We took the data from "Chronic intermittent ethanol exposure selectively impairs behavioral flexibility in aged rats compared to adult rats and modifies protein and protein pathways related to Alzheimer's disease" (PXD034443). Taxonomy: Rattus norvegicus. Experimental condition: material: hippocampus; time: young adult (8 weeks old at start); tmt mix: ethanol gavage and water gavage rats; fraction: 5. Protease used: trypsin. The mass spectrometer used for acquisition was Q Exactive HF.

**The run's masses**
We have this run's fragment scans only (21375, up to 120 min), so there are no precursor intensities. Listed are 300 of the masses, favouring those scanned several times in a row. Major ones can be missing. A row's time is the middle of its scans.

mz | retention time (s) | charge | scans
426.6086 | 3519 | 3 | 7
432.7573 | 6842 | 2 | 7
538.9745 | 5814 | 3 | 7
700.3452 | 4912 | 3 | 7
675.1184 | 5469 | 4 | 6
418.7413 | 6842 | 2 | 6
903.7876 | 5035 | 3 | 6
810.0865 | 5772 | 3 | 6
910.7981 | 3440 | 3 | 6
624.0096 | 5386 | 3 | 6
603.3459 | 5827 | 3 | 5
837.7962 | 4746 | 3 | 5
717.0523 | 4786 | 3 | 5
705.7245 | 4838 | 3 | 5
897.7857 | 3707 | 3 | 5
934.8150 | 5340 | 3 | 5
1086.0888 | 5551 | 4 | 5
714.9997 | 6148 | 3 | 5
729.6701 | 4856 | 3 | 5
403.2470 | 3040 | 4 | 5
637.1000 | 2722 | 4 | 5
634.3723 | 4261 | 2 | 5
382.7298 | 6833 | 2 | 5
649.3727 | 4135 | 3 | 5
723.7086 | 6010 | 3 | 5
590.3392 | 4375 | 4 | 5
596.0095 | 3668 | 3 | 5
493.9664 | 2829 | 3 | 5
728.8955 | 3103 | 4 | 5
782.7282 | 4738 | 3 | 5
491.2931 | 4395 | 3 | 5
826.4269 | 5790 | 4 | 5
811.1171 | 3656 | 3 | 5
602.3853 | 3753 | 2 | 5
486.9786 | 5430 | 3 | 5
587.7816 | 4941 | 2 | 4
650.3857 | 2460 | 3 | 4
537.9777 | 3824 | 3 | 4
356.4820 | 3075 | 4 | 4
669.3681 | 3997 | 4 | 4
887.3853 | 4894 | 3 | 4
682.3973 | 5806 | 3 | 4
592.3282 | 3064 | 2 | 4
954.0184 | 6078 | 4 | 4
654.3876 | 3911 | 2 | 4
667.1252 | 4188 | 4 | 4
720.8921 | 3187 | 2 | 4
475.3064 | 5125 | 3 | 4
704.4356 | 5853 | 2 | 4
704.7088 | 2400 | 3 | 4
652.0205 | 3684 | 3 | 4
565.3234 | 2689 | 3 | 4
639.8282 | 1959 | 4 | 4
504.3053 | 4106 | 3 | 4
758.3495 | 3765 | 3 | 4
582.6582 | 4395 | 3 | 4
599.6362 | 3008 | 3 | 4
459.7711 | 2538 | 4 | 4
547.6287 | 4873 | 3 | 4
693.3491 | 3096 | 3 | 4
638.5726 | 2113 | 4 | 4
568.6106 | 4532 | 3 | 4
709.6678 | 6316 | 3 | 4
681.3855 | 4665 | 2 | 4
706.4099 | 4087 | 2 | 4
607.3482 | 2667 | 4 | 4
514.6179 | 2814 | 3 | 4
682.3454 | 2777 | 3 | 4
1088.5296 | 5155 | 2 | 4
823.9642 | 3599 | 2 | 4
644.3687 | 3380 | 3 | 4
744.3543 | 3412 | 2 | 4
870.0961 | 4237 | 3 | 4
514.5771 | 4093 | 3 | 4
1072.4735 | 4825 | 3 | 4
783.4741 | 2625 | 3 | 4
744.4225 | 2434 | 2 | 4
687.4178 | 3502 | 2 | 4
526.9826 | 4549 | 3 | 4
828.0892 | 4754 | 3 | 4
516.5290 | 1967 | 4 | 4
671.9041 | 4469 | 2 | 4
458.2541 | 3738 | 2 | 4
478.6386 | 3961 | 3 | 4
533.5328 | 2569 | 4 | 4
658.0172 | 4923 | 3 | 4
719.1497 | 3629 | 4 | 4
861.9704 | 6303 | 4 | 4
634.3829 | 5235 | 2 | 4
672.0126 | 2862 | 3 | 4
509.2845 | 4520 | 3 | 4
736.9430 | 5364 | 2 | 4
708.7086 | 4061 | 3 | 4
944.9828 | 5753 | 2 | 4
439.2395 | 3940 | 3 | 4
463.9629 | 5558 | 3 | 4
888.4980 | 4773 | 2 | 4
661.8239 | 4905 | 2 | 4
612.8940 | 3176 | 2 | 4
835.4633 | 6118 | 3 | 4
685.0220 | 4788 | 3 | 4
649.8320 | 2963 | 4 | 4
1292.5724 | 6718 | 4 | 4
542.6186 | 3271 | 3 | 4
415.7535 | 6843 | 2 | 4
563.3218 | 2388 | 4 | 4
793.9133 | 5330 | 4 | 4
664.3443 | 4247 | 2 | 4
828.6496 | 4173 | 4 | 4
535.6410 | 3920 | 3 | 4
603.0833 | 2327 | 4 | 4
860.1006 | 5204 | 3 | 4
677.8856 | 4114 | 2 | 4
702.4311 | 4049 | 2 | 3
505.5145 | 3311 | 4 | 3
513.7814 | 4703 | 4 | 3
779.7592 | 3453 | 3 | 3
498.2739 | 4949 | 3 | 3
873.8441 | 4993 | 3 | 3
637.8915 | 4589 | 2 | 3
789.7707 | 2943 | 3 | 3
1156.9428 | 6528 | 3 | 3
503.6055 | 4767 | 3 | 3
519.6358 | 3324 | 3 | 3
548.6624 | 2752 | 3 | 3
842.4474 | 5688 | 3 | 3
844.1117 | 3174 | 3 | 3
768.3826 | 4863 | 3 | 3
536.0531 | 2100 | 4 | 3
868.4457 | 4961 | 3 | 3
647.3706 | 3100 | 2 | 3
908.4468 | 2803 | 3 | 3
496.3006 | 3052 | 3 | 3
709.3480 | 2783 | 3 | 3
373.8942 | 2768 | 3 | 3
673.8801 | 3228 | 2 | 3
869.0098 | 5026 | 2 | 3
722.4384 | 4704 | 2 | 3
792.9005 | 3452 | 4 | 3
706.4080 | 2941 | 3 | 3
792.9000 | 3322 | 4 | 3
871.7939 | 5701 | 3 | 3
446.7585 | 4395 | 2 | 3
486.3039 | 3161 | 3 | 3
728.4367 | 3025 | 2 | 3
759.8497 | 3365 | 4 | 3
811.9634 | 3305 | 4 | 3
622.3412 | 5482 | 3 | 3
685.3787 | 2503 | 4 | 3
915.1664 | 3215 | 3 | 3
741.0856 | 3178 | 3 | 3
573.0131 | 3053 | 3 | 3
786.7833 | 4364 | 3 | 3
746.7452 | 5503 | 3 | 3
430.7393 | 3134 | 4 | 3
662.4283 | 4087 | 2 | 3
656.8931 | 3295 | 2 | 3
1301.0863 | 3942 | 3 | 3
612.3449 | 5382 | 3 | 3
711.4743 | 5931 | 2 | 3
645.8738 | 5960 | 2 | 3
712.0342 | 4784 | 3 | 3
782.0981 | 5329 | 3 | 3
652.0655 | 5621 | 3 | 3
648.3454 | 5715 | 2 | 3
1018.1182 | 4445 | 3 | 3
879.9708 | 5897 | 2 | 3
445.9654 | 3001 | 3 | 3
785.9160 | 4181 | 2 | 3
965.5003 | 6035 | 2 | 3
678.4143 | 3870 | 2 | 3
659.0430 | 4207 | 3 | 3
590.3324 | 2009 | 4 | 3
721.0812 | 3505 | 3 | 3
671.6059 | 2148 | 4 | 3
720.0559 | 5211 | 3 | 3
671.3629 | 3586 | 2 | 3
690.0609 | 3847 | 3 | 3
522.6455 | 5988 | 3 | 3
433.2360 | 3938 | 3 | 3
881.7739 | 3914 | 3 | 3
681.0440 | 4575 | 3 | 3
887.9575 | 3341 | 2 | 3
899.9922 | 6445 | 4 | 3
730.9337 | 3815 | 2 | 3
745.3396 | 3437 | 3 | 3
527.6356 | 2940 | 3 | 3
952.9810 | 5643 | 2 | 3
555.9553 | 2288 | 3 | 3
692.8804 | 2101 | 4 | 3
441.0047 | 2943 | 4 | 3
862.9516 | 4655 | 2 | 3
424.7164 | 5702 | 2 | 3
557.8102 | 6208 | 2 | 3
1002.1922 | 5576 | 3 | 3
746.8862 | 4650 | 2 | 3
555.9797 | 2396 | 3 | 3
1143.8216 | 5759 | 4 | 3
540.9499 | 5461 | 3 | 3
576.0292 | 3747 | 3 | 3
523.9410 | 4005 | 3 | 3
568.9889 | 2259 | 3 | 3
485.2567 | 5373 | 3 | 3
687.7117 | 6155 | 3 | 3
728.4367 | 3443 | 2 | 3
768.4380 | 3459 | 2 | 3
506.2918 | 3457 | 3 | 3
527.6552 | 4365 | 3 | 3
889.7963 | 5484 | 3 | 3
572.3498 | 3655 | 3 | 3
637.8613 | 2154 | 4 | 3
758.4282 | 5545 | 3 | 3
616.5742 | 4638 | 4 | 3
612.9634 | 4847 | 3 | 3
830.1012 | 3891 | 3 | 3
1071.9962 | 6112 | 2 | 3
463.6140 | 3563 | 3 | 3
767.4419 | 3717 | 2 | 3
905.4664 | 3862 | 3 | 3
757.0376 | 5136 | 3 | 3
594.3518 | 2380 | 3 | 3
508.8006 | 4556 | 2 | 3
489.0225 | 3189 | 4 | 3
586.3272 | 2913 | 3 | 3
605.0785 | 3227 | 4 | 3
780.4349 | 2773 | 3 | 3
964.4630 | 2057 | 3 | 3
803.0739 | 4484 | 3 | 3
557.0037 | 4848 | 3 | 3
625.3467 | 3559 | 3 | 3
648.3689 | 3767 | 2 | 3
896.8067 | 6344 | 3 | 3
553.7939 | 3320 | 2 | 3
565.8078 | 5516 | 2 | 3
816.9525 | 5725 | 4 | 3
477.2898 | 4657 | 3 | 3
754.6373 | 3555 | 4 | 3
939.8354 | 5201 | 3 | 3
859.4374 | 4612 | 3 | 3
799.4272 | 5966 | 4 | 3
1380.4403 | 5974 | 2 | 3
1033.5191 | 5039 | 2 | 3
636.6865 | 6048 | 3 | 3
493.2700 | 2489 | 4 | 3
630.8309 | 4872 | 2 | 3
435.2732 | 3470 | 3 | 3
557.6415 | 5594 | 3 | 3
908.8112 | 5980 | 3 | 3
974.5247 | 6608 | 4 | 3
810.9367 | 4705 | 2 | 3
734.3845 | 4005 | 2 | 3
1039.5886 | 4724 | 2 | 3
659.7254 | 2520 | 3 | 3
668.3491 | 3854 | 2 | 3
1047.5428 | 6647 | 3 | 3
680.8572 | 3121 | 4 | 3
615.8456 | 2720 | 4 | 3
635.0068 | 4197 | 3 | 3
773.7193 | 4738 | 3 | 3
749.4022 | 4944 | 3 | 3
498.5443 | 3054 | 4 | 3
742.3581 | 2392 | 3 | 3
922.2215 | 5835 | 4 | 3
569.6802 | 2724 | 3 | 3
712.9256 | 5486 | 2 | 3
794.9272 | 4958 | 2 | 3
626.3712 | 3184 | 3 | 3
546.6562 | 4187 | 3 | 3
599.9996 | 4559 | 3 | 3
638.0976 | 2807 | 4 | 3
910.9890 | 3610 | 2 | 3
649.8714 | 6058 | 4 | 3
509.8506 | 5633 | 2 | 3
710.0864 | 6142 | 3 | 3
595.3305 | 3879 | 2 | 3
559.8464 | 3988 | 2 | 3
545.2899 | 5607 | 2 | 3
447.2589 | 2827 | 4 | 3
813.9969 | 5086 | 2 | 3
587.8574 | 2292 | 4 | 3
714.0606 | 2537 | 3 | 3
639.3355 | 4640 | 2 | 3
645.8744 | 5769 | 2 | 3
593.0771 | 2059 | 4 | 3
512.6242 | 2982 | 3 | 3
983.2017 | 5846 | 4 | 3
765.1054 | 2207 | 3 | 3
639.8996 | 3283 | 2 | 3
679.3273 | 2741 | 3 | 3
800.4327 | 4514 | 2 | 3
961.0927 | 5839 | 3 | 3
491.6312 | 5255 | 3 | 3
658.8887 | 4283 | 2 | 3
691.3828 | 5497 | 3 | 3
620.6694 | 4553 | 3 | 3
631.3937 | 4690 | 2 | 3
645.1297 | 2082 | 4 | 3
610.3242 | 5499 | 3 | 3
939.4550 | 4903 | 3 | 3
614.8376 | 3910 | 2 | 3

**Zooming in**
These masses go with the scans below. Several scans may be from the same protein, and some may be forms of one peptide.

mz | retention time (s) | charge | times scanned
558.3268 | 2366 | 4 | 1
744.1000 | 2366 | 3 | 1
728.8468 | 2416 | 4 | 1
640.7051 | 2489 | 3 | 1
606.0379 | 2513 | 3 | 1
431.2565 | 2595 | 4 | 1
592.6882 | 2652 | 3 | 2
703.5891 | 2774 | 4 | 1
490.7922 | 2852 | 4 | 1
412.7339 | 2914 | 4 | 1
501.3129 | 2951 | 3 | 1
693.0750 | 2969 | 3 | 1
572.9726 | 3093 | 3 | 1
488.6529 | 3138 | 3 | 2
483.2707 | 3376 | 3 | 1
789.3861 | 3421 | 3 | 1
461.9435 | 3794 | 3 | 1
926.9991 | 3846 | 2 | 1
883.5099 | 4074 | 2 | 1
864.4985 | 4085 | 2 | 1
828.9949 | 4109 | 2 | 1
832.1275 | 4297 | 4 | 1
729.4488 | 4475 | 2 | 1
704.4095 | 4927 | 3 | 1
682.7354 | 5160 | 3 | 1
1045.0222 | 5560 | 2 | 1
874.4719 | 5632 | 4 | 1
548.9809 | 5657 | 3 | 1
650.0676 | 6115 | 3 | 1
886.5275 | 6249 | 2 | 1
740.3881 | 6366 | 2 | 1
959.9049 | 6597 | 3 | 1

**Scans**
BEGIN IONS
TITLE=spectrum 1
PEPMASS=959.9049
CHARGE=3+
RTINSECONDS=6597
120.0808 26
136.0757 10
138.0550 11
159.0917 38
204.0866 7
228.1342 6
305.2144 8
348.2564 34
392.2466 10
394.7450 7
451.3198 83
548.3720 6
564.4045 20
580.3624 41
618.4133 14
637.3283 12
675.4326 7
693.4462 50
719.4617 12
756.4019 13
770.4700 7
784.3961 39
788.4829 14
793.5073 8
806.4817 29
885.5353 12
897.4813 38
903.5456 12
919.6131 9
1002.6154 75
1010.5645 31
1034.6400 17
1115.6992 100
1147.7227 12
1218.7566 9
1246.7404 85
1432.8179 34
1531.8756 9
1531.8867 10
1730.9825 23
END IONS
Best candidate: (tmtpro)-LTVTSPVLMWVQALDLILEK(tmtpro) [99%]
From: Xylulose kinase (Xylb, Q3MIF4)
Peak labels:
159.0917,imm W
228.1342,int VQ
305.2144,cleaved tag
451.3198,y1+
580.3624,y2+
618.4133,b3+
675.4326,y3-H2O+
693.4462,y3+
719.4617,b4+
788.4829,b5-H2O+
885.5353,b6-H2O+
903.5456,b6+
919.6131,y5+
1002.6154,b7+
1034.6400,y6+
1115.6992,b8+
1147.7227,y7+
1218.7566,y8+
1246.7404,b9+
1432.8179,b10+
1531.8867,b11+
1730.9825,b13+

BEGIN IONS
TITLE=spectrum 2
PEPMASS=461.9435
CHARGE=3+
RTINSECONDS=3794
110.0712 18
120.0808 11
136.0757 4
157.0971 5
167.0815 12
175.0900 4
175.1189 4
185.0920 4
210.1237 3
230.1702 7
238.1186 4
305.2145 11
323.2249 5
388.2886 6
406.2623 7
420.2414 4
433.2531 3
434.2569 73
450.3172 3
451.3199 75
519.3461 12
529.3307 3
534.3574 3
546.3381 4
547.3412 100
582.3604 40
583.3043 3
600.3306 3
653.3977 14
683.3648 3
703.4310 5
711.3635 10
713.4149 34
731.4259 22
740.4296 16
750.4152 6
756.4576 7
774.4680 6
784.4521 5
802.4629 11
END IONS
Best candidate: (tmtpro)-ELPSAMK(tmtpro) [99%]
From: Annexin A2 (Anxa2, Q07936)
Peak labels:
157.0971,int PS-CO
167.0815,int PS-H2O
185.0920,int PS
305.2145,cleaved tag
406.2623,a1+
434.2569,b1+
451.3199,y1+
519.3461,a2+
529.3307,b2-H2O+
547.3412,b2+
582.3604,y2+
653.3977,y3+
703.4310,a4+
713.4149,b4-H2O+
731.4259,b4+
740.4296,y4+
774.4680,a5+
784.4521,b5-H2O+
802.4629,b5+

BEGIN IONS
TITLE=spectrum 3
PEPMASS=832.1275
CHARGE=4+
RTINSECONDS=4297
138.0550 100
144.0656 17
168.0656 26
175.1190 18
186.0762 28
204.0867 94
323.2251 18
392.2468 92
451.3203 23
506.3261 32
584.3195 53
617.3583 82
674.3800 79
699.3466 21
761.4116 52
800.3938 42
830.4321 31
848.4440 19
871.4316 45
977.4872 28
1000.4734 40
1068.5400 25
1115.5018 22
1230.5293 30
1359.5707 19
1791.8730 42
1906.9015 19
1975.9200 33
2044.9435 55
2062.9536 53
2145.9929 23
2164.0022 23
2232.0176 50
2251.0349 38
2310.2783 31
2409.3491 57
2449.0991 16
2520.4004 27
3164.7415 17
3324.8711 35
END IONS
Best candidate: not identified

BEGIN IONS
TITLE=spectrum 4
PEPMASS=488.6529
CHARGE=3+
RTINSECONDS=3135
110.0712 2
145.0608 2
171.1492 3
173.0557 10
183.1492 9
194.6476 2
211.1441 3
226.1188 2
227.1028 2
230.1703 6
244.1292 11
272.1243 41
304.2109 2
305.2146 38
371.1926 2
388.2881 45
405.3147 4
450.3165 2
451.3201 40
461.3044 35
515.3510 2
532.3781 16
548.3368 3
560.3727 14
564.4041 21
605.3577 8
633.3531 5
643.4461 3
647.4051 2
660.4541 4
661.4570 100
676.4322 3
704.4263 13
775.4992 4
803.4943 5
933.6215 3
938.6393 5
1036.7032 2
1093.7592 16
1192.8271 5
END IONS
Best candidate: (tmtpro)-GVTIQPLK(tmtpro) [90%]
From: Large ribosomal subunit protein uL15m (Mrpl15, A6JFJ5)
Peak labels:
183.1492,int PL-CO
211.1441,int PL
226.1188,int QP
305.2146,cleaved tag
451.3201,y1+
461.3044,b2+
564.4041,y2+
643.4461,y3-H2O+
661.4570,y3+
775.4992,a5+
803.4943,b5+

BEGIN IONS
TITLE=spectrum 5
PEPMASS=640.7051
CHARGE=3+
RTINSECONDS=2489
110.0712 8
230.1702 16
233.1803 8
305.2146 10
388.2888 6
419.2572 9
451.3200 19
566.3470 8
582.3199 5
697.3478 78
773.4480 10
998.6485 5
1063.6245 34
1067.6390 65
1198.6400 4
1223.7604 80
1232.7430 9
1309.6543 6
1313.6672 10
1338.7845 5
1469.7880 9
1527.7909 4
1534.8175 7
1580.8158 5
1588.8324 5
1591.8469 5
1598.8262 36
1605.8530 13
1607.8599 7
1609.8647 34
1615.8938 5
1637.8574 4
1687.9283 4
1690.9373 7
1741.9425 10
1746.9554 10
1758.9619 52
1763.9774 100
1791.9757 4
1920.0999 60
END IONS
Best candidate: (tmtpro)-NYDPQK(tmtpro)DK(tmtpro) [99%]
From: Large ribosomal subunit protein uL1 (Rpl10a, P62907)
Peak labels:
305.2146,cleaved tag
419.2572,b1+
451.3200,y1+
566.3470,y2+
582.3199,b2+
697.3478,b3+
773.4480,int DPQK(tmtpro)
998.6485,y3+
1223.7604,y5+
1338.7845,y6+
1469.7880,b7+
1920.0999,parent+

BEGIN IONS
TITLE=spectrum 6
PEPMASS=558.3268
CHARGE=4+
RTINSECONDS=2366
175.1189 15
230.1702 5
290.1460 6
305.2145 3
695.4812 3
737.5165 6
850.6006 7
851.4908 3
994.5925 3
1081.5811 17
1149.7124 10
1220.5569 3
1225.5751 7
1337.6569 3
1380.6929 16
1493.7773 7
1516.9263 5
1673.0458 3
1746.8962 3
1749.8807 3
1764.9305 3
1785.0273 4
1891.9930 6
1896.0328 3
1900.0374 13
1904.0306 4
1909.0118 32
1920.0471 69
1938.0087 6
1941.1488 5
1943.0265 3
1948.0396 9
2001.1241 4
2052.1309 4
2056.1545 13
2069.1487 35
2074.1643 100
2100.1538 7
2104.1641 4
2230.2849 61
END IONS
Best candidate: (tmtpro)-K(tmtpro)LPSDTEK(tmtpro)EDR [99%]
From: Reticulon-4 (Rtn4, Q9JK11)
Peak labels:
175.1189,y1+
290.1460,y2+
305.2145,cleaved tag
737.5165,b1+
850.6006,b2+
851.4908,y4+
1081.5811,y6+
1149.7124,b5+
1380.6929,y9+
1493.7773,y10+
1941.1488,b9+
2230.2849,parent+

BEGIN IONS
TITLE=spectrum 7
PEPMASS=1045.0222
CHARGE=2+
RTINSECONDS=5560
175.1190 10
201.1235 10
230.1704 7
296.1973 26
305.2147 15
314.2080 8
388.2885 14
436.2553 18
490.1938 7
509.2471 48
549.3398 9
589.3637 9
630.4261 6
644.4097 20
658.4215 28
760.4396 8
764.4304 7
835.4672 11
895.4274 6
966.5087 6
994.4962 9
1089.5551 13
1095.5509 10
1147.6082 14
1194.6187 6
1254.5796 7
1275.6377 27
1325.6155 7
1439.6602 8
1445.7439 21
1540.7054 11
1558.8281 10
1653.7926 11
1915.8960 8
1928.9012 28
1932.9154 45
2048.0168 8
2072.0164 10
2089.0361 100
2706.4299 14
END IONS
Best candidate: (tmtpro)-MLTNAMEVTGLDGNYR [99%]
From: Serine/threonine-protein kinase mTOR (Mtor, P42346)
Peak labels:
175.1190,y1+
305.2147,cleaved tag
436.2553,b1+
509.2471,y4+
549.3398,b2+
764.4304,b4+
835.4672,b5+
895.4274,y8+
966.5087,b6+
994.4962,y9+
1095.5509,b7+
1194.6187,b8+
1254.5796,y11+
1325.6155,y12+
1439.6602,y13+
1540.7054,y14+
1653.7926,y15+
2089.0361,parent+

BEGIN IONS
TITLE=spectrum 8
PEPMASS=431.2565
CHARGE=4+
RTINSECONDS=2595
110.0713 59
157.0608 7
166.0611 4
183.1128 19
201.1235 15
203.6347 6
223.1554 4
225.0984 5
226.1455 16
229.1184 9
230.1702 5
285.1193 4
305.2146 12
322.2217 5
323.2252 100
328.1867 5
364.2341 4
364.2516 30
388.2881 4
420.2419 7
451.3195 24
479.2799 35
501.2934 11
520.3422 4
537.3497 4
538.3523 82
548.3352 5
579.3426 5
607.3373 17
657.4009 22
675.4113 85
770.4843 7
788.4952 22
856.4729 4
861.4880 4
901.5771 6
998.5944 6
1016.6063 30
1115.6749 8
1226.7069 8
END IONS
Best candidate: (tmtpro)-SSQVDILHSK(tmtpro) [99%]
From: Ermin (Ermn, Q5RJL0)
Peak labels:
110.0713,imm H
201.1235,int DI-CO
225.0984,int HS
229.1184,int DI
305.2146,cleaved tag
328.1867,int VDI
364.2341,int ILH
364.2516,a1+
451.3195,y1+
479.2799,b2+
520.3422,y2-H2O+
538.3523,y2+
579.3426,a3+
607.3373,b3+
657.4009,y3-H2O+
675.4113,y3+
770.4843,y4-H2O+
788.4952,y4+
901.5771,y5+
998.5944,y6-H2O+
1016.6063,y6+
1115.6749,y7+
1226.7069,y8-NH3+

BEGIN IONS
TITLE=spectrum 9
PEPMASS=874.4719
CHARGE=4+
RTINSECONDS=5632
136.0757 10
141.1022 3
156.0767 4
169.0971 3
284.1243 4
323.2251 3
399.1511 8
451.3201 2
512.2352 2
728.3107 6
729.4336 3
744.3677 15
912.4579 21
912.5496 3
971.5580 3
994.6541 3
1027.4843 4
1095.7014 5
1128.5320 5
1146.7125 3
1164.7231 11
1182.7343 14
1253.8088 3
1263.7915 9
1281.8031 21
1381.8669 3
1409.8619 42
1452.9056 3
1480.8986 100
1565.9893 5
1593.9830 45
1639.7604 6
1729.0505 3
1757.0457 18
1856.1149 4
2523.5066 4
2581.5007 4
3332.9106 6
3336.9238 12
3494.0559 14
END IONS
Best candidate: unidentified

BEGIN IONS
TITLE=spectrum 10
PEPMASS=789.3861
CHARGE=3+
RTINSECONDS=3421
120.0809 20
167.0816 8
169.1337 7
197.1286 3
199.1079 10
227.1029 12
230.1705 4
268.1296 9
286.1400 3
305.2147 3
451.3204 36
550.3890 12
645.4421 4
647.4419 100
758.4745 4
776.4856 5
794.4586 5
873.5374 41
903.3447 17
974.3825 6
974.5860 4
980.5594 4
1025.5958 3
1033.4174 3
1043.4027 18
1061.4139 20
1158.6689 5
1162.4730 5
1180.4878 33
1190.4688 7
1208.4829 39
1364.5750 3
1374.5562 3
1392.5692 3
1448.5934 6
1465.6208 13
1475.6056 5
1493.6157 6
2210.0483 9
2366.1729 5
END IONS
Best candidate: DSEGRNEDASFPSTPEPVK(tmtpro) [99%]
From: Reticulon-4 (Rtn4, Q9JK11)
Peak labels:
120.0809,imm F
169.1337,int PV-CO
197.1286,int PV
199.1079,int TP
227.1029,int PE
268.1296,int PST-H2O
286.1400,int PST
305.2147,cleaved tag
451.3204,y1+
550.3890,y2+
647.4419,y3+
758.4745,y4-H2O+
776.4856,y4+
873.5374,y5+
903.3447,b8+
974.3825,b9+
974.5860,y6+
1033.4174,a10+
1043.4027,b10-H2O+
1061.4139,b10+
1158.6689,y8+
1180.4878,a11+
1190.4688,b11-H2O+
1208.4829,b11+
1364.5750,a13+
1374.5562,b13-H2O+
1392.5692,b13+
1465.6208,a14+
1475.6056,b14-H2O+
1493.6157,b14+

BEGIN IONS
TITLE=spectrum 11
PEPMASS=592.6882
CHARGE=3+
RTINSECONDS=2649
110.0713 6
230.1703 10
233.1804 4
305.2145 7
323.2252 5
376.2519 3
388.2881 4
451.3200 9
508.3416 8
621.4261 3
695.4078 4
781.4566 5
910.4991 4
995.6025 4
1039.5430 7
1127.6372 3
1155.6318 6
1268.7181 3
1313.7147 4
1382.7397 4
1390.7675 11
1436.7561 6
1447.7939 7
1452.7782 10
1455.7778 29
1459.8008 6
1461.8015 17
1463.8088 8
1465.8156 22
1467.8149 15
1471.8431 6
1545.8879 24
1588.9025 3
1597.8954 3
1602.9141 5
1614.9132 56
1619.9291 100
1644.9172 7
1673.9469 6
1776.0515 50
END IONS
Best candidate: (tmtpro)-K(tmtpro)EEC(cam)LGK(tmtpro) [90%]
From: Golgin subfamily A member 1 (Golga1, A6JEW1)
Peak labels:
305.2145,cleaved tag
451.3200,y1+
508.3416,y2+
621.4261,y3+
781.4566,y4+
910.4991,y5+
995.6025,b3+
1039.5430,y6+
1127.6372,a4+
1155.6318,b4+
1268.7181,b5+
1776.0515,parent+

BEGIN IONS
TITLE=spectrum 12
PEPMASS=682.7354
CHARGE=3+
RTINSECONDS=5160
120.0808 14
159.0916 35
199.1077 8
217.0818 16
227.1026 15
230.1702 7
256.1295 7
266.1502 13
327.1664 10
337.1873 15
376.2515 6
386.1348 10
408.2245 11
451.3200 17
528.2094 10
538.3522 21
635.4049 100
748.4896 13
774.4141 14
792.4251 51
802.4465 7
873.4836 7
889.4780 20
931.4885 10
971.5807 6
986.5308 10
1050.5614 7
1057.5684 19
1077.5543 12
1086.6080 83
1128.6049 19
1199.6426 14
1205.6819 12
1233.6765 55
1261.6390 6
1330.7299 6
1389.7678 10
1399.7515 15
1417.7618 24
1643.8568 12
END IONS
Best candidate: SPAAPAPSLPPAAAVLPSK(tmtpro) [99%]
From: Reticulon-4 (Rtn4, Q9JK11)
Peak labels:
256.1295,b3+
266.1502,int PAP
327.1664,b4+
337.1873,int PAAP
408.2245,int PAAPA
451.3200,y1+
538.3522,y2+
635.4049,y3+
748.4896,y4+
774.4141,b9-H2O+
792.4251,b9+
889.4780,b10+
986.5308,b11+
1057.5684,b12+
1128.6049,b13+
1199.6426,b14+

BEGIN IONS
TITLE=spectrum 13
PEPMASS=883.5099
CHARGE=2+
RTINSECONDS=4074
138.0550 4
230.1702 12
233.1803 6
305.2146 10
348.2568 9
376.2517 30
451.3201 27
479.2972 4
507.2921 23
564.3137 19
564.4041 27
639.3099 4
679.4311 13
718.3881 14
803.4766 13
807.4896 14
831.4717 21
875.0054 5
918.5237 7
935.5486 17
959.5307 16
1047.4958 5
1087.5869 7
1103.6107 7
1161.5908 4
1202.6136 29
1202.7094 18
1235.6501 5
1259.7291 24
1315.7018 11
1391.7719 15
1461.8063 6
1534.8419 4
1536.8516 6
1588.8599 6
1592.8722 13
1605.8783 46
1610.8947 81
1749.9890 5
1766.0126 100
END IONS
Best candidate: (tmtpro)-AMGPGIQQDIK(tmtpro) [99%]
From: Serine/threonine-protein kinase mTOR (Mtor, P42346)
Peak labels:
305.2146,cleaved tag
348.2568,a1+
376.2517,b1+
451.3201,y1+
479.2972,a2+
507.2921,b2+
564.3137,b3+
564.4041,y2+
639.3099,int PGIQQD
679.4311,y3+
718.3881,b5+
803.4766,a6+
807.4896,y4+
831.4717,b6+
875.0054,parent-NH3++
918.5237,y5-NH3+
935.5486,y5+
959.5307,b7+
1087.5869,b8+
1202.6136,b9+
1202.7094,y8+
1259.7291,y9+
1315.7018,b10+
1766.0126,parent+

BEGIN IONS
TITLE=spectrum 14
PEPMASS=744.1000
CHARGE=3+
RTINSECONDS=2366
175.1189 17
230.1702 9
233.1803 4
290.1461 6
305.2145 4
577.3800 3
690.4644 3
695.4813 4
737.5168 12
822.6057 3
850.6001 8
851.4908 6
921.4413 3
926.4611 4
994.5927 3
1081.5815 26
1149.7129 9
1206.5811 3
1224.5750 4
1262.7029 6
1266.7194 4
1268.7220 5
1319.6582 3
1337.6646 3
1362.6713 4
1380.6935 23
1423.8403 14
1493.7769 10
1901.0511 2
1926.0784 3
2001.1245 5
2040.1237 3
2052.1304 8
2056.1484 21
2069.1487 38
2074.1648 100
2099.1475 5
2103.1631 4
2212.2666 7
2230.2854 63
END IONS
Same neutral mass as scan 6, at another charge and at about the same time. The peaks in common include that scan's b2+, b5+, y1+, y2+, y4+, y6+, y9+ and y10+.
Best candidate: (tmtpro)-K(tmtpro)LPSDTEK(tmtpro)EDR [99%]
From: Reticulon-4 (Rtn4, Q9JK11)
Peak labels:
175.1189,y1+
290.1461,y2+
305.2145,cleaved tag
737.5168,b1+
822.6057,a2+
850.6001,b2+
851.4908,y4+
1081.5815,y6+
1149.7129,b5+
1362.6713,y9-H2O+
1380.6935,y9+
1493.7769,y10+
2230.2854,parent+

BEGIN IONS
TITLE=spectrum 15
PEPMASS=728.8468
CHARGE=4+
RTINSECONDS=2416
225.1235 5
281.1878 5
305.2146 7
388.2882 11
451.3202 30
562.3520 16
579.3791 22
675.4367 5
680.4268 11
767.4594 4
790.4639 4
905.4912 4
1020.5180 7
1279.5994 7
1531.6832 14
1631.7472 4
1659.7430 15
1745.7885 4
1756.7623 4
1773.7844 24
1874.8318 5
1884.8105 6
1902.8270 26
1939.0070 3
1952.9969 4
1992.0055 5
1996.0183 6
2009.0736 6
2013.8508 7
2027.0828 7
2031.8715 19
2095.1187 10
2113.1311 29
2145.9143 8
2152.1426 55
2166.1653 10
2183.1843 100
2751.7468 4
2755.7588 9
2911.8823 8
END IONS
Best candidate: (ac)-SLK(tmtpro)DDDSGDHDQNEENSTQK(tmtpro) [99%]
From: Cholinergic receptor nicotinic gamma subunit (Eif4e2, A0A0G2K933)
Peak labels:
225.1235,b2-H2O+
305.2146,cleaved tag
451.3202,y1+
562.3520,y2-NH3+
579.3791,y2+
675.4367,b3+
680.4268,y3+
767.4594,y4+
790.4639,b4+
905.4912,b5+
1020.5180,b6+
1279.5994,b9+
1531.6832,b11+
1631.7472,a12+
1659.7430,b12+
1745.7885,a13+
1756.7623,b13-NH3+
1773.7844,b13+
1874.8318,y14-H2O+
1884.8105,b14-H2O+
1902.8270,b14+
2013.8508,b15-H2O+
2031.8715,b15+
2145.9143,b16+

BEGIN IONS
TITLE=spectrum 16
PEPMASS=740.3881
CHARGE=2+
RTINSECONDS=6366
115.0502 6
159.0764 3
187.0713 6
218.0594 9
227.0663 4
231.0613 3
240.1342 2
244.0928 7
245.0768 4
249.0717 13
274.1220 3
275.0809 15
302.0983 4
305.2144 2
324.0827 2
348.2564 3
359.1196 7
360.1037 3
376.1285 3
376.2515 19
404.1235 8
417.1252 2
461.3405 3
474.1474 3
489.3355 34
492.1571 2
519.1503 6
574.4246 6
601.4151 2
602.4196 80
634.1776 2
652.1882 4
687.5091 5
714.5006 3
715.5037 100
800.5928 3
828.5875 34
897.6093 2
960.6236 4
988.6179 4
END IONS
Best candidate: (tmtpro)-ALLLLC(cam)GGEDD [99%]
From: Annexin A5 (Anxa5, P14668)
Peak labels:
115.0502,int GG
159.0764,int GE-CO
187.0713,int GE
218.0594,int C(cam)G
227.0663,int ED-H2O
231.0613,y2-H2O+
244.0928,int GGE
245.0768,int ED
249.0717,y2+
274.1220,int LC(cam)
275.0809,int C(cam)GG
302.0983,int GED
305.2144,cleaved tag
348.2564,a1+
359.1196,int GGED
360.1037,y3-H2O+
376.2515,b1+
404.1235,int C(cam)GGE
417.1252,y4-H2O+
461.3405,a2+
474.1474,y5-H2O+
489.3355,b2+
492.1571,y5+
574.4246,a3+
602.4196,b3+
634.1776,y6-H2O+
652.1882,y6+
687.5091,a4+
715.5037,b4+
800.5928,a5+
828.5875,b5+
960.6236,a6+
988.6179,b6+

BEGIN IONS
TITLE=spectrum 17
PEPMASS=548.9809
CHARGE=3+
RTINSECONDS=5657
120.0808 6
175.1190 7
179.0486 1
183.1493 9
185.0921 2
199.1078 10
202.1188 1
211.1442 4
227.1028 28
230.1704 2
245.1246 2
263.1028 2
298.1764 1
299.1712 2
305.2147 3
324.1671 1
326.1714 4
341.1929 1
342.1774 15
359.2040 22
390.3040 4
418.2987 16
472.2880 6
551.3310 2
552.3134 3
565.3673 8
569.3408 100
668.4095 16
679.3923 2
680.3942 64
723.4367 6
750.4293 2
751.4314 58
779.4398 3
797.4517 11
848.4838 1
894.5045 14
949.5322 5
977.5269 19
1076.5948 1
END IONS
Best candidate: (tmtpro)-LFDAPEVPLPSR [99%]
From: Serine/threonine-protein kinase mTOR (Mtor, P42346)
Peak labels:
120.0808,imm F
175.1190,y1+
183.1493,int PL-CO
185.0921,int PS
199.1078,int PE-CO
211.1442,int PL
227.1028,int PE
245.1246,y2-NH3+
263.1028,int FD
298.1764,int LPS
305.2147,cleaved tag
326.1714,int PEV
341.1929,y3-H2O+
342.1774,y3-NH3+
359.2040,y3+
390.3040,a1+
418.2987,b1+
472.2880,y4+
551.3310,y5-H2O+
552.3134,y5-NH3+
565.3673,b2+
569.3408,y5+
668.4095,y6+
680.3942,b3+
723.4367,a4+
751.4314,b4+
779.4398,y7-H2O+
797.4517,y7+
848.4838,b5+
894.5045,y8+
949.5322,a6+
977.5269,b6+
1076.5948,b7+

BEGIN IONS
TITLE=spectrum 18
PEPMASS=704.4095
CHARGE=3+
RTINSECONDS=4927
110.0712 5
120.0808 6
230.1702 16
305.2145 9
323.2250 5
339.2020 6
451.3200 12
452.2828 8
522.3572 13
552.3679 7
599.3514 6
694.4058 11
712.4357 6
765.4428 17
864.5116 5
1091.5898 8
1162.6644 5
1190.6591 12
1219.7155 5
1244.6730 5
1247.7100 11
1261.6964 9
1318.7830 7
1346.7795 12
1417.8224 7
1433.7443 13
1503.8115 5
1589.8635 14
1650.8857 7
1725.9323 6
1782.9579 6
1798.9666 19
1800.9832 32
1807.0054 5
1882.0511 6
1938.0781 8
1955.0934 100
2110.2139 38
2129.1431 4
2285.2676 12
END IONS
Best candidate: (tmtpro)-MIQRLTAEVENAK(tmtpro) [70%]; or anything else [30%]
Peak labels:
305.2145,cleaved tag
451.3200,y1+
522.3572,y2+
765.4428,y4+
864.5116,y5+
1219.7155,a8+
1247.7100,b8+
1261.6964,y9-NH3+
1318.7830,a9+
1346.7795,b9+
1589.8635,b11+

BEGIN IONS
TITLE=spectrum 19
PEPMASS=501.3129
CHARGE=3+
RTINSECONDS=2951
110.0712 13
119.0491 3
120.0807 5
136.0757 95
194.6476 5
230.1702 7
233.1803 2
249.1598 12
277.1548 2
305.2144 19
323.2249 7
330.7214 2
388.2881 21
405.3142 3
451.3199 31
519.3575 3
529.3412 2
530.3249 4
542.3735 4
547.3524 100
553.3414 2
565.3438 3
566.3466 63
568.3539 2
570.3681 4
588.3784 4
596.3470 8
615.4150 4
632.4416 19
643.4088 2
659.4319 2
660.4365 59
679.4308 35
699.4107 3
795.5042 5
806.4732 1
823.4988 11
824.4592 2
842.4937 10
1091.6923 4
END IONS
Best candidate: K(tmtpro)NIYIDK(tmtpro) [65%]; or (tmtpro)-KNIYIDK(tmtpro) [20%]; or anything else [15%]
From: Succinate--CoA ligase [ADP/GDP-forming] subunit alpha, mitochondrial (Suclg1, P13086)
Peak labels (best match):
136.0757,imm Y
249.1598,int IY-CO
277.1548,int IY
305.2144,cleaved tag
330.7214,b3++
405.3142,a1+
451.3199,y1+
519.3575,a2+
529.3412,b2-H2O+
530.3249,b2-NH3+
547.3524,b2+
566.3466,y2+
632.4416,a3+
643.4088,b3-NH3+
660.4365,b3+
679.4308,y3+
795.5042,a4+
806.4732,b4-NH3+
823.4988,b4+
842.4937,y4+

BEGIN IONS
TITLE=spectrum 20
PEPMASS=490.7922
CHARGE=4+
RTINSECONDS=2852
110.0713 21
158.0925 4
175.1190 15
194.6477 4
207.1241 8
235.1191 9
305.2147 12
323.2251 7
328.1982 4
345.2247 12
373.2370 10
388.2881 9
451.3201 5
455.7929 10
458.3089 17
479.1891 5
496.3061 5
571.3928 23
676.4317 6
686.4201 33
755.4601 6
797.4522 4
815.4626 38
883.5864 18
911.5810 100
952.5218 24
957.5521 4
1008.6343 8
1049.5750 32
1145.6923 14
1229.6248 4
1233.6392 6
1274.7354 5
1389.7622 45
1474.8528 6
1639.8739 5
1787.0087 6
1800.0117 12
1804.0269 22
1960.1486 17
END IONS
Best candidate: (tmtpro)-SSK(tmtpro)PHEDIIGIR [99%]
From: Inositol polyphosphate-5-phosphatase F (Inpp5f, A0A8I5ZLP4)
Peak labels:
110.0713,imm H
158.0925,y1-NH3+
175.1190,y1+
207.1241,int PH-CO
235.1191,int PH
305.2147,cleaved tag
328.1982,y3-NH3+
345.2247,y3+
458.3089,y4+
479.1891,int PHED
496.3061,b4-NH3++
571.3928,y5+
686.4201,y6+
797.4522,y7-H2O+
815.4626,y7+
883.5864,a3+
911.5810,b3+
952.5218,y8+
1008.6343,b4+
1049.5750,y9+
1145.6923,b5+
1274.7354,b6+
1389.7622,b7+
1960.1486,parent+

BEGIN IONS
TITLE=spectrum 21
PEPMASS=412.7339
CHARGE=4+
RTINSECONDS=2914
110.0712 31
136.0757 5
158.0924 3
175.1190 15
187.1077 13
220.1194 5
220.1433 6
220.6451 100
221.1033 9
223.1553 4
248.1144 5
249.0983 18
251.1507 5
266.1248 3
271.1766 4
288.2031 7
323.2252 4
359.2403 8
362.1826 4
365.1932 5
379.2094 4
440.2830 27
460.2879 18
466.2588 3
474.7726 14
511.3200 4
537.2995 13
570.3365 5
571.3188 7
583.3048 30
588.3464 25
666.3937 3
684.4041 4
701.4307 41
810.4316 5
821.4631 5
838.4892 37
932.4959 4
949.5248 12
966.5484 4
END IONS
Best candidate: (tmtpro)-YDVQHLQTALR [99%]
From: Golgi SNAP receptor complex member 2 (Gosr2, O35165)
Peak labels:
110.0712,imm H
136.0757,imm Y
158.0924,y1-NH3+
175.1190,y1+
223.1553,int HL-CO
251.1507,int HL
266.1248,int QH
271.1766,y2-NH3+
288.2031,y2+
359.2403,y3+
365.1932,int VQH
379.2094,int QHL
440.2830,a1+
460.2879,y4+
474.7726,y8-H2O++
570.3365,y5-H2O+
571.3188,y5-NH3+
583.3048,b2+
588.3464,y5+
684.4041,y6-NH3+
701.4307,y6+
810.4316,b4+
821.4631,y7-NH3+
838.4892,y7+
949.5248,y8-NH3+
966.5484,y8+

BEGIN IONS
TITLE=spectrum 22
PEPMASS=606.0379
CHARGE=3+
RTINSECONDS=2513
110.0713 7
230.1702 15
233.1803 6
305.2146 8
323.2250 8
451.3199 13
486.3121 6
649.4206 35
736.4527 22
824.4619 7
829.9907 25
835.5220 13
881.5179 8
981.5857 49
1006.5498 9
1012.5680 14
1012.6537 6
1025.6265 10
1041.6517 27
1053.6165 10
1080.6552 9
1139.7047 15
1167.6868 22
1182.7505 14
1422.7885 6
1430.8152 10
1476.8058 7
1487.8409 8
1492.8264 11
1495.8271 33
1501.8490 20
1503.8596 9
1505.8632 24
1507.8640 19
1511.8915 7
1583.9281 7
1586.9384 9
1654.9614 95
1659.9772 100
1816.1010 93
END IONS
Best candidate: (tmtpro)-K(tmtpro)EDVSPTK(tmtpro) [99%]
From: Protein OS-9 (Os9, Q5RKH6)
Peak labels:
305.2146,cleaved tag
451.3199,y1+
649.4206,y3+
736.4527,y4+
835.5220,y5+
981.5857,b3+
1080.6552,b4+
1167.6868,b5+
1816.1010,parent+

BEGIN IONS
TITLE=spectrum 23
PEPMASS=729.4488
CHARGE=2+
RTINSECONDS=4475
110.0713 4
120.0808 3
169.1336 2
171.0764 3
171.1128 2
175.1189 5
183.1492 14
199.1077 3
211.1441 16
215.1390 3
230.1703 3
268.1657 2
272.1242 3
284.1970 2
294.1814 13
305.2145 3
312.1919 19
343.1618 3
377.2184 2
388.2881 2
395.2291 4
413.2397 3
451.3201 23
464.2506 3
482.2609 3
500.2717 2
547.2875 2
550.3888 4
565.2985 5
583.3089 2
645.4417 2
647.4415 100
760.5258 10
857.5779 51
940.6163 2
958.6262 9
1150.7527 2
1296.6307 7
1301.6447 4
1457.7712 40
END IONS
Best candidate: TSTPLTPLPVK(tmtpro) [99%]
From: F-actin monooxygenase (Mical3, A0A8I6A4K7)
Peak labels:
171.0764,b2-H2O+
171.1128,int TP-CO
183.1492,int PL-CO
199.1077,int TP
211.1441,int PL
215.1390,int LT
272.1242,b3-H2O+
294.1814,int TPL-H2O
305.2145,cleaved tag
312.1919,int TPL
413.2397,int TPLT
451.3201,y1+
482.2609,b5-H2O+
500.2717,b5+
550.3888,y2+
583.3089,b6-H2O+
647.4415,y3+
760.5258,y4+
857.5779,y5+
940.6163,y6-H2O+
958.6262,y6+
1150.7527,y8-H2O+

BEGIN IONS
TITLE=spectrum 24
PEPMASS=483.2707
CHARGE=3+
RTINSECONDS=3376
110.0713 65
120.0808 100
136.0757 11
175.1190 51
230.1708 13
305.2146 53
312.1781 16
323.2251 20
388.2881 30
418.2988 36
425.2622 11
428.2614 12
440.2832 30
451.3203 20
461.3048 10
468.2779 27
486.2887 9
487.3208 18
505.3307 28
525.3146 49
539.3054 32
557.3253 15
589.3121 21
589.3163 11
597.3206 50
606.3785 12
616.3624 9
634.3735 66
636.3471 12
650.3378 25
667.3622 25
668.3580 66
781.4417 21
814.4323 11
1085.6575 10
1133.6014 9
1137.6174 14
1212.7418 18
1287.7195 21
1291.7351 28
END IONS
Best candidate: (tmtpro)-LSEFQNLHR [99%]
From: Sorting nexin 25 (Snx25, A0A8I5ZS17)
Peak labels:
110.0713,imm H
120.0808,imm F
175.1190,y1+
305.2146,cleaved tag
312.1781,y2+
418.2988,b1+
425.2622,y3+
487.3208,b2-H2O+
505.3307,b2+
539.3054,y4+
606.3785,a3+
616.3624,b3-H2O+
634.3735,b3+
650.3378,y5-NH3+
667.3622,y5+
781.4417,b4+
814.4323,y6+

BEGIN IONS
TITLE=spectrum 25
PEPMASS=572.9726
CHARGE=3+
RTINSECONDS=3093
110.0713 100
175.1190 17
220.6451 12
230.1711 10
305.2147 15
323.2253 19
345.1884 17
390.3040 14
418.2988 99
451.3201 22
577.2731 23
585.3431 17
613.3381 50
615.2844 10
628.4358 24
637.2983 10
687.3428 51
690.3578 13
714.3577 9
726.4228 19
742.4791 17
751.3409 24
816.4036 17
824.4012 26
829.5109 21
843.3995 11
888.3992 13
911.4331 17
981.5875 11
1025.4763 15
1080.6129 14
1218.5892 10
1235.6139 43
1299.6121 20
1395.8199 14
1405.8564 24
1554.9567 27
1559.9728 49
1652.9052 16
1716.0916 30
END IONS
Best candidate: (tmtpro)-IPLNSHNLDM(ox)SR [99%]
From: Ermin (Ermn, Q5RJL0)
Peak labels:
110.0713,imm H
175.1190,y1+
305.2147,cleaved tag
345.1884,y3-CH4SO+
390.3040,a1+
418.2988,b1+
628.4358,b3+
637.2983,y5+
687.3428,y6-CH4SO+
742.4791,b4+
751.3409,y6+
824.4012,y7-CH4SO+
829.5109,b5+
888.3992,y7+
911.4331,y8-CH4SO+
1025.4763,y9-CH4SO+
1080.6129,b7+
1235.6139,y11-CH4SO+
1299.6121,y11+

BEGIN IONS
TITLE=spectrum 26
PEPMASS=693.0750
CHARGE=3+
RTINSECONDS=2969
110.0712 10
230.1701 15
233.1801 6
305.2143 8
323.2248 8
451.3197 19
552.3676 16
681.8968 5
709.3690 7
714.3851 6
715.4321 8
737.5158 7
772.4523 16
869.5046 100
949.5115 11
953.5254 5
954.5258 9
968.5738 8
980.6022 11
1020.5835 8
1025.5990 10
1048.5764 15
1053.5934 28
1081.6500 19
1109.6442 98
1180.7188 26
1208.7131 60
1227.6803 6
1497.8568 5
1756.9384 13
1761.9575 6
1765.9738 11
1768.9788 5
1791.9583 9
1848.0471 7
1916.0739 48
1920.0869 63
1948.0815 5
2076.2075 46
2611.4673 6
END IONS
Best candidate: (tmtpro)-K(tmtpro)NEEVPGYTK(tmtpro) [99%]
From: 5'-3' exoribonuclease 1 (Xrn1, D4ABN8)
Peak labels:
305.2143,cleaved tag
451.3197,y1+
552.3676,y2+
681.8968,b7++
715.4321,y3+
737.5158,b1+
772.4523,y4+
869.5046,y5+
968.5738,y6+
980.6022,b3+
1081.6500,a4+
1109.6442,b4+
1180.7188,a5+
1208.7131,b5+

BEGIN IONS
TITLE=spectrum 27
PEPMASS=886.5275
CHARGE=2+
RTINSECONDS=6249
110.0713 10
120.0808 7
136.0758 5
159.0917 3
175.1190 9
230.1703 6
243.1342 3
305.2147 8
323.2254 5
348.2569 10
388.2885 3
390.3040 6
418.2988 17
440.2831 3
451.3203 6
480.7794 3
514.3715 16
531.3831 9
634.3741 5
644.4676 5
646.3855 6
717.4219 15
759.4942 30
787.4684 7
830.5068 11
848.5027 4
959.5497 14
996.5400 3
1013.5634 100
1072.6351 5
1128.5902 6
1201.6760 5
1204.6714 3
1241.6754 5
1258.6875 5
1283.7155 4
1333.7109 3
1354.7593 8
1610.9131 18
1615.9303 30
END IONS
Best candidate: (tmtpro)-LLLDPETGDLILR [99%]
From: RCG49430 (Pcdhb7, A6J363)
Peak labels:
175.1190,y1+
305.2147,cleaved tag
390.3040,a1+
418.2988,b1+
514.3715,y4+
531.3831,b2+
644.4676,b3+
759.4942,b4+
787.4684,y7+
996.5400,y9-NH3+
1013.5634,y9+
1128.5902,y10+
1241.6754,y11+
1258.6875,b9+
1354.7593,y12+

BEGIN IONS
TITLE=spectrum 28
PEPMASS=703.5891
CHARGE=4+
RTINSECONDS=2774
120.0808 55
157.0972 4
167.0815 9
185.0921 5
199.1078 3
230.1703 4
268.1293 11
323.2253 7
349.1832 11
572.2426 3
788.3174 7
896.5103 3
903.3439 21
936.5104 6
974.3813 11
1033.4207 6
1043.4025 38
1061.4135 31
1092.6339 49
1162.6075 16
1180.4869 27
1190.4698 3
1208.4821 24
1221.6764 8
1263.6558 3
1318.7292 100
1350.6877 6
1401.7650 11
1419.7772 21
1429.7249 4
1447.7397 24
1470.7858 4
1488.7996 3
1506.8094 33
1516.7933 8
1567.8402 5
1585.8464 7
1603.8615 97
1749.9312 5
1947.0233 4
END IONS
Compared with scan 10, the neutral mass is about 445.19 Da heavier. Shared peaks include scan 10's b8+, b9+, b10+ and b11+. Shifted by that mass: that scan's y1+ to 896.5103 (y5+ here), y3+ to 1092.6339 (y7+ here), y4+ to 1221.6764 (y8+ here), y5+ to 1318.7292 (y9+ here), y6+ to 1419.7772 (y10+ here).
Best candidate: DSEGRNEDASFPSTPEPVK(tmtpro)DSSR [99%]
From: Reticulon-4 (Rtn4, Q9JK11)
Peak labels:
120.0808,imm F
157.0972,int PS-CO
167.0815,int PS-H2O
185.0921,int PS
199.1078,int TP
349.1832,y3+
788.3174,b7+
896.5103,y5+
903.3439,b8+
974.3813,b9+
1033.4207,a10+
1043.4025,b10-H2O+
1061.4135,b10+
1092.6339,y7+
1180.4869,a11+
1190.4698,b11-H2O+
1208.4821,b11+
1221.6764,y8+
1318.7292,y9+
1401.7650,y10-H2O+
1419.7772,y10+
1488.7996,y11-H2O+
1506.8094,y11+
1585.8464,y12-H2O+
1603.8615,y12+

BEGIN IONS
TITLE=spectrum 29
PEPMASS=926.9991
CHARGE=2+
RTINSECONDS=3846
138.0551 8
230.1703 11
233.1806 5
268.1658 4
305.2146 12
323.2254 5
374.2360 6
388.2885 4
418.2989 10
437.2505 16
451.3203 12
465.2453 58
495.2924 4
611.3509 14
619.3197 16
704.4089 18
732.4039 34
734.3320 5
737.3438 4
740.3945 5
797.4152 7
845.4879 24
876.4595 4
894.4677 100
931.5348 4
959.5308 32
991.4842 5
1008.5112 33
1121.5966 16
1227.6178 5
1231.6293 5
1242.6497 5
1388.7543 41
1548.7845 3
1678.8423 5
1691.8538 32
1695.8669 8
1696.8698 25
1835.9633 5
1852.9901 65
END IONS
Best candidate: (tmtpro)-C(cam)PGIINPGEC(cam)K(tmtpro) [99%]
From: Succinate--CoA ligase [ADP/GDP-forming] subunit alpha, mitochondrial (Suclg1, P13086)
Peak labels:
268.1658,int PGI
305.2146,cleaved tag
437.2505,a1+
451.3203,y1+
465.2453,b1+
495.2924,int PGIIN
611.3509,y2+
619.3197,b3+
704.4089,a4+
732.4039,b4+
740.3945,y3+
797.4152,y4+
845.4879,b5+
876.4595,y5-H2O+
894.4677,y5+
931.5348,a6+
959.5308,b6+
991.4842,y6-NH3+
1008.5112,y6+
1121.5966,y7+
1242.6497,b9+
1388.7543,y10+
1852.9901,parent+

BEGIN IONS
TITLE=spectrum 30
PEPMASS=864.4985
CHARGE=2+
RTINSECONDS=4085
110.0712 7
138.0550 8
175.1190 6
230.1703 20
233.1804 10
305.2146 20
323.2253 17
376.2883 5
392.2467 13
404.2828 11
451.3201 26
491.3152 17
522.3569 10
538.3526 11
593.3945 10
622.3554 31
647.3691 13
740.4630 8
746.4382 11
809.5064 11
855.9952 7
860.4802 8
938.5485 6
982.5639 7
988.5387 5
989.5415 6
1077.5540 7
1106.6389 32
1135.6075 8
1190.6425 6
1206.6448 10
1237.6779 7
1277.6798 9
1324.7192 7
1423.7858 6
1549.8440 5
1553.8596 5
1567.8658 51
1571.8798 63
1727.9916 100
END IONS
Best candidate: (tmtpro)-SVMPAEGTLSK(tmtpro) [98%]
From: RNA binding motif protein 34, pseudogene 1 (Rbm34-ps1, A0A8I5ZZE4)
Peak labels:
305.2146,cleaved tag
392.2467,b1+
451.3201,y1+
491.3152,b2+
538.3526,y2+
622.3554,b3+
809.5064,y5+
938.5485,y6+
1077.5540,b8+
1106.6389,y8+
1190.6425,b9+
1237.6779,y9+
1277.6798,b10+
1727.9916,parent+
Apparently also in the isolation window: (tmtpro)-VNEVNQFAAK(tmtpro), 2+, precursor 864.50. Ions: y2+ 522.3569, y3+ 593.3945, b3+ 647.3691, y4+ 740.4630, b4+ 746.4382, b5+ 860.4802, y6+ 982.5639, b6+ 988.5387, b7+ 1135.6075, b8+ 1206.6448, y9+ 1324.7192

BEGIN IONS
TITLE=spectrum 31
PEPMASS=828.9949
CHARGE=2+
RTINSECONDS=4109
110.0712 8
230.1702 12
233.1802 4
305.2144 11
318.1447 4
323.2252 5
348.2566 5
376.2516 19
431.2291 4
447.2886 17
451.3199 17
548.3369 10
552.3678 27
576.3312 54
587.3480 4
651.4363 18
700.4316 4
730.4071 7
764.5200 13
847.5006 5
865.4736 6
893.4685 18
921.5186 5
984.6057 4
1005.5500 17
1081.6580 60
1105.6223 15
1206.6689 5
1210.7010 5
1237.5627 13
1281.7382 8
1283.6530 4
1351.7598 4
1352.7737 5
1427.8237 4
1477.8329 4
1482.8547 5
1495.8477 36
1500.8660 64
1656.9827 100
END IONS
Best candidate: (tmtpro)-AAEPGYLVTK(tmtpro) [99%]
From: RCG49430 (Pcdhb7, A6J363)
Peak labels:
305.2144,cleaved tag
318.1447,int PGY
348.2566,a1+
376.2516,b1+
431.2291,int PGYL
447.2886,b2+
451.3199,y1+
548.3369,a3+
552.3678,y2+
576.3312,b3+
651.4363,y3+
730.4071,b5+
764.5200,y4+
865.4736,a6+
893.4685,b6+
984.6057,y6+
1081.6580,y7+
1105.6223,b8+
1206.6689,b9+
1210.7010,y8+
1281.7382,y9+
1656.9827,parent+
Apparently also in the isolation window: (tmtpro)-GPQLFHM(ox)DPSGTFVQC(cam)DAR, 3+, precursor 828.40. Ions: b3+ 587.3480, b4+ 700.4316, b5+ 847.5006, y11+ 1237.5627

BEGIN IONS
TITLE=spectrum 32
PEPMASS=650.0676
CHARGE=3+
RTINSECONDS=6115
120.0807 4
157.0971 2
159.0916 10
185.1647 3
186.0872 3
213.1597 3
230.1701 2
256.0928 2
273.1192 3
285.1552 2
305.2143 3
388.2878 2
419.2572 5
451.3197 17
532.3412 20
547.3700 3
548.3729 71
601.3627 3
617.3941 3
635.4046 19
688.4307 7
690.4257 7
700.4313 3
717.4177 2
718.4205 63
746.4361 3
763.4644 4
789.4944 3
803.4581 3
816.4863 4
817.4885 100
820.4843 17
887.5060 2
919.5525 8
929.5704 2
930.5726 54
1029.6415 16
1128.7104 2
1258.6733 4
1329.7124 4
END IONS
Best candidate: (tmtpro)-NLWVLVVGQSPK(tmtpro) [99%]
From: Carboxypeptidase M (Cpm, A6IGT0)
Peak labels:
157.0971,int VG
159.0916,imm W
185.1647,int VL-CO
186.0872,int GQ
213.1597,int VL
273.1192,int GQS
285.1552,int VGQ
305.2143,cleaved tag
419.2572,b1+
451.3197,y1+
532.3412,b2+
548.3729,y2+
617.3941,y3-H2O+
635.4046,y3+
690.4257,a3+
718.4205,b3+
746.4361,y4-NH3+
763.4644,y4+
789.4944,a4+
803.4581,y5-NH3+
817.4885,b4+
820.4843,y5+
919.5525,y6+
930.5726,b5+
1029.6415,b6+
1128.7104,b7+

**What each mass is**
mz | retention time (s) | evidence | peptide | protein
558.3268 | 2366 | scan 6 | (tmtpro)-K(tmtpro)LPSDTEK(tmtpro)EDR | Rtn4
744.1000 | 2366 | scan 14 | (tmtpro)-K(tmtpro)LPSDTEK(tmtpro)EDR | Rtn4
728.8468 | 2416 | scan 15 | (ac)-SLK(tmtpro)DDDSGDHDQNEENSTQK(tmtpro) | Eif4e2
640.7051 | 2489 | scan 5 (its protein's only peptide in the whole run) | (tmtpro)-NYDPQK(tmtpro)DK(tmtpro) | Rpl10a (rests on one peptide)
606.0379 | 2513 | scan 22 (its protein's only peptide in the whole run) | (tmtpro)-K(tmtpro)EDVSPTK(tmtpro) | Os9 (rests on one peptide)
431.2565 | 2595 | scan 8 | (tmtpro)-SSQVDILHSK(tmtpro) | Ermn
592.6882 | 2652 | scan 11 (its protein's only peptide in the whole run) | (tmtpro)-K(tmtpro)EEC(cam)LGK(tmtpro) | Golga1 (rests on one peptide)
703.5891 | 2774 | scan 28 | DSEGRNEDASFPSTPEPVK(tmtpro)DSSR | Rtn4
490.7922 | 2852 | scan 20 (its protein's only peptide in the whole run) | (tmtpro)-SSK(tmtpro)PHEDIIGIR | Inpp5f (rests on one peptide)
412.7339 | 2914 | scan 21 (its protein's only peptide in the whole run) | (tmtpro)-YDVQHLQTALR | Gosr2 (rests on one peptide)
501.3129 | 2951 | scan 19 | K(tmtpro)NIYIDK(tmtpro) (site uncertain) | Suclg1
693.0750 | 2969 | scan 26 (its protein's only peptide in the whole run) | (tmtpro)-K(tmtpro)NEEVPGYTK(tmtpro) | Xrn1 (rests on one peptide)
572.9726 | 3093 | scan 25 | (tmtpro)-IPLNSHNLDM(ox)SR | Ermn
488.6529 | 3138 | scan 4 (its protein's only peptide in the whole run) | (tmtpro)-GVTIQPLK(tmtpro) | Mrpl15 (rests on one peptide)
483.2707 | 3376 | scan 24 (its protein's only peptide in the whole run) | (tmtpro)-LSEFQNLHR | Snx25 (rests on one peptide)
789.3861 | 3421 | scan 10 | DSEGRNEDASFPSTPEPVK(tmtpro) | Rtn4
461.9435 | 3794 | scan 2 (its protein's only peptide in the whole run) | (tmtpro)-ELPSAMK(tmtpro) | Anxa2 (rests on one peptide)
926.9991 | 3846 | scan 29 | (tmtpro)-C(cam)PGIINPGEC(cam)K(tmtpro) | Suclg1
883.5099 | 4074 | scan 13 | (tmtpro)-AMGPGIQQDIK(tmtpro) | Mtor
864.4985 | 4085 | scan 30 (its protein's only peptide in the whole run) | (tmtpro)-SVMPAEGTLSK(tmtpro) | Rbm34-ps1 (rests on one peptide)
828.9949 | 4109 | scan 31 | (tmtpro)-AAEPGYLVTK(tmtpro) | Pcdhb7
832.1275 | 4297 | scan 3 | unknown | -
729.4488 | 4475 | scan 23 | TSTPLTPLPVK(tmtpro) | Mical3
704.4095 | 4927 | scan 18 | (tmtpro)-MIQRLTAEVENAK(tmtpro) (uncertain) | -
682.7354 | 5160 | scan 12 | SPAAPAPSLPPAAAVLPSK(tmtpro) | Rtn4
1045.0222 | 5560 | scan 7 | (tmtpro)-MLTNAMEVTGLDGNYR | Mtor
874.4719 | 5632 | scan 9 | unknown | -
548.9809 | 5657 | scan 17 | (tmtpro)-LFDAPEVPLPSR | Mtor
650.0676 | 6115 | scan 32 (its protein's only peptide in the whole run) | (tmtpro)-NLWVLVVGQSPK(tmtpro) | Cpm (rests on one peptide)
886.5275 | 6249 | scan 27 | (tmtpro)-LLLDPETGDLILR | Pcdhb7
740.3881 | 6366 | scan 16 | (tmtpro)-ALLLLC(cam)GGEDD | Anxa5
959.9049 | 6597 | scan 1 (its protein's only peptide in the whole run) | (tmtpro)-LTVTSPVLMWVQALDLILEK(tmtpro) | Xylb (rests on one peptide)

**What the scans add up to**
- Scans 6, 10, 12, 14 and 28: 4 peptides of Reticulon-4 (Rtn4, Q9JK11). These scans cover residues 111-129, 416-438 and 951-961 of its 1163 residues.
- Scans 7, 13 and 17: 3 peptides of Serine/threonine-protein kinase mTOR (Mtor, P42346). These scans cover residues 492-502, 1121-1132 and 2382-2397 of its 2549 residues.
- Scans 8 and 25: 2 peptides of Ermin (Ermn, Q5RJL0). These scans cover residues 117-128 and 161-170 of its 282 residues.
- Scans 19 and 29: 2 peptides of Succinate--CoA ligase [ADP/GDP-forming] subunit alpha, mitochondrial (Suclg1, P13086). These scans cover residues 48-54 and 172-182 of its 346 residues.
- Scans 27 and 31: 2 peptides of RCG49430 (Pcdhb7, A6J363). These scans cover residues 75-87 and 579-588 of its 798 residues.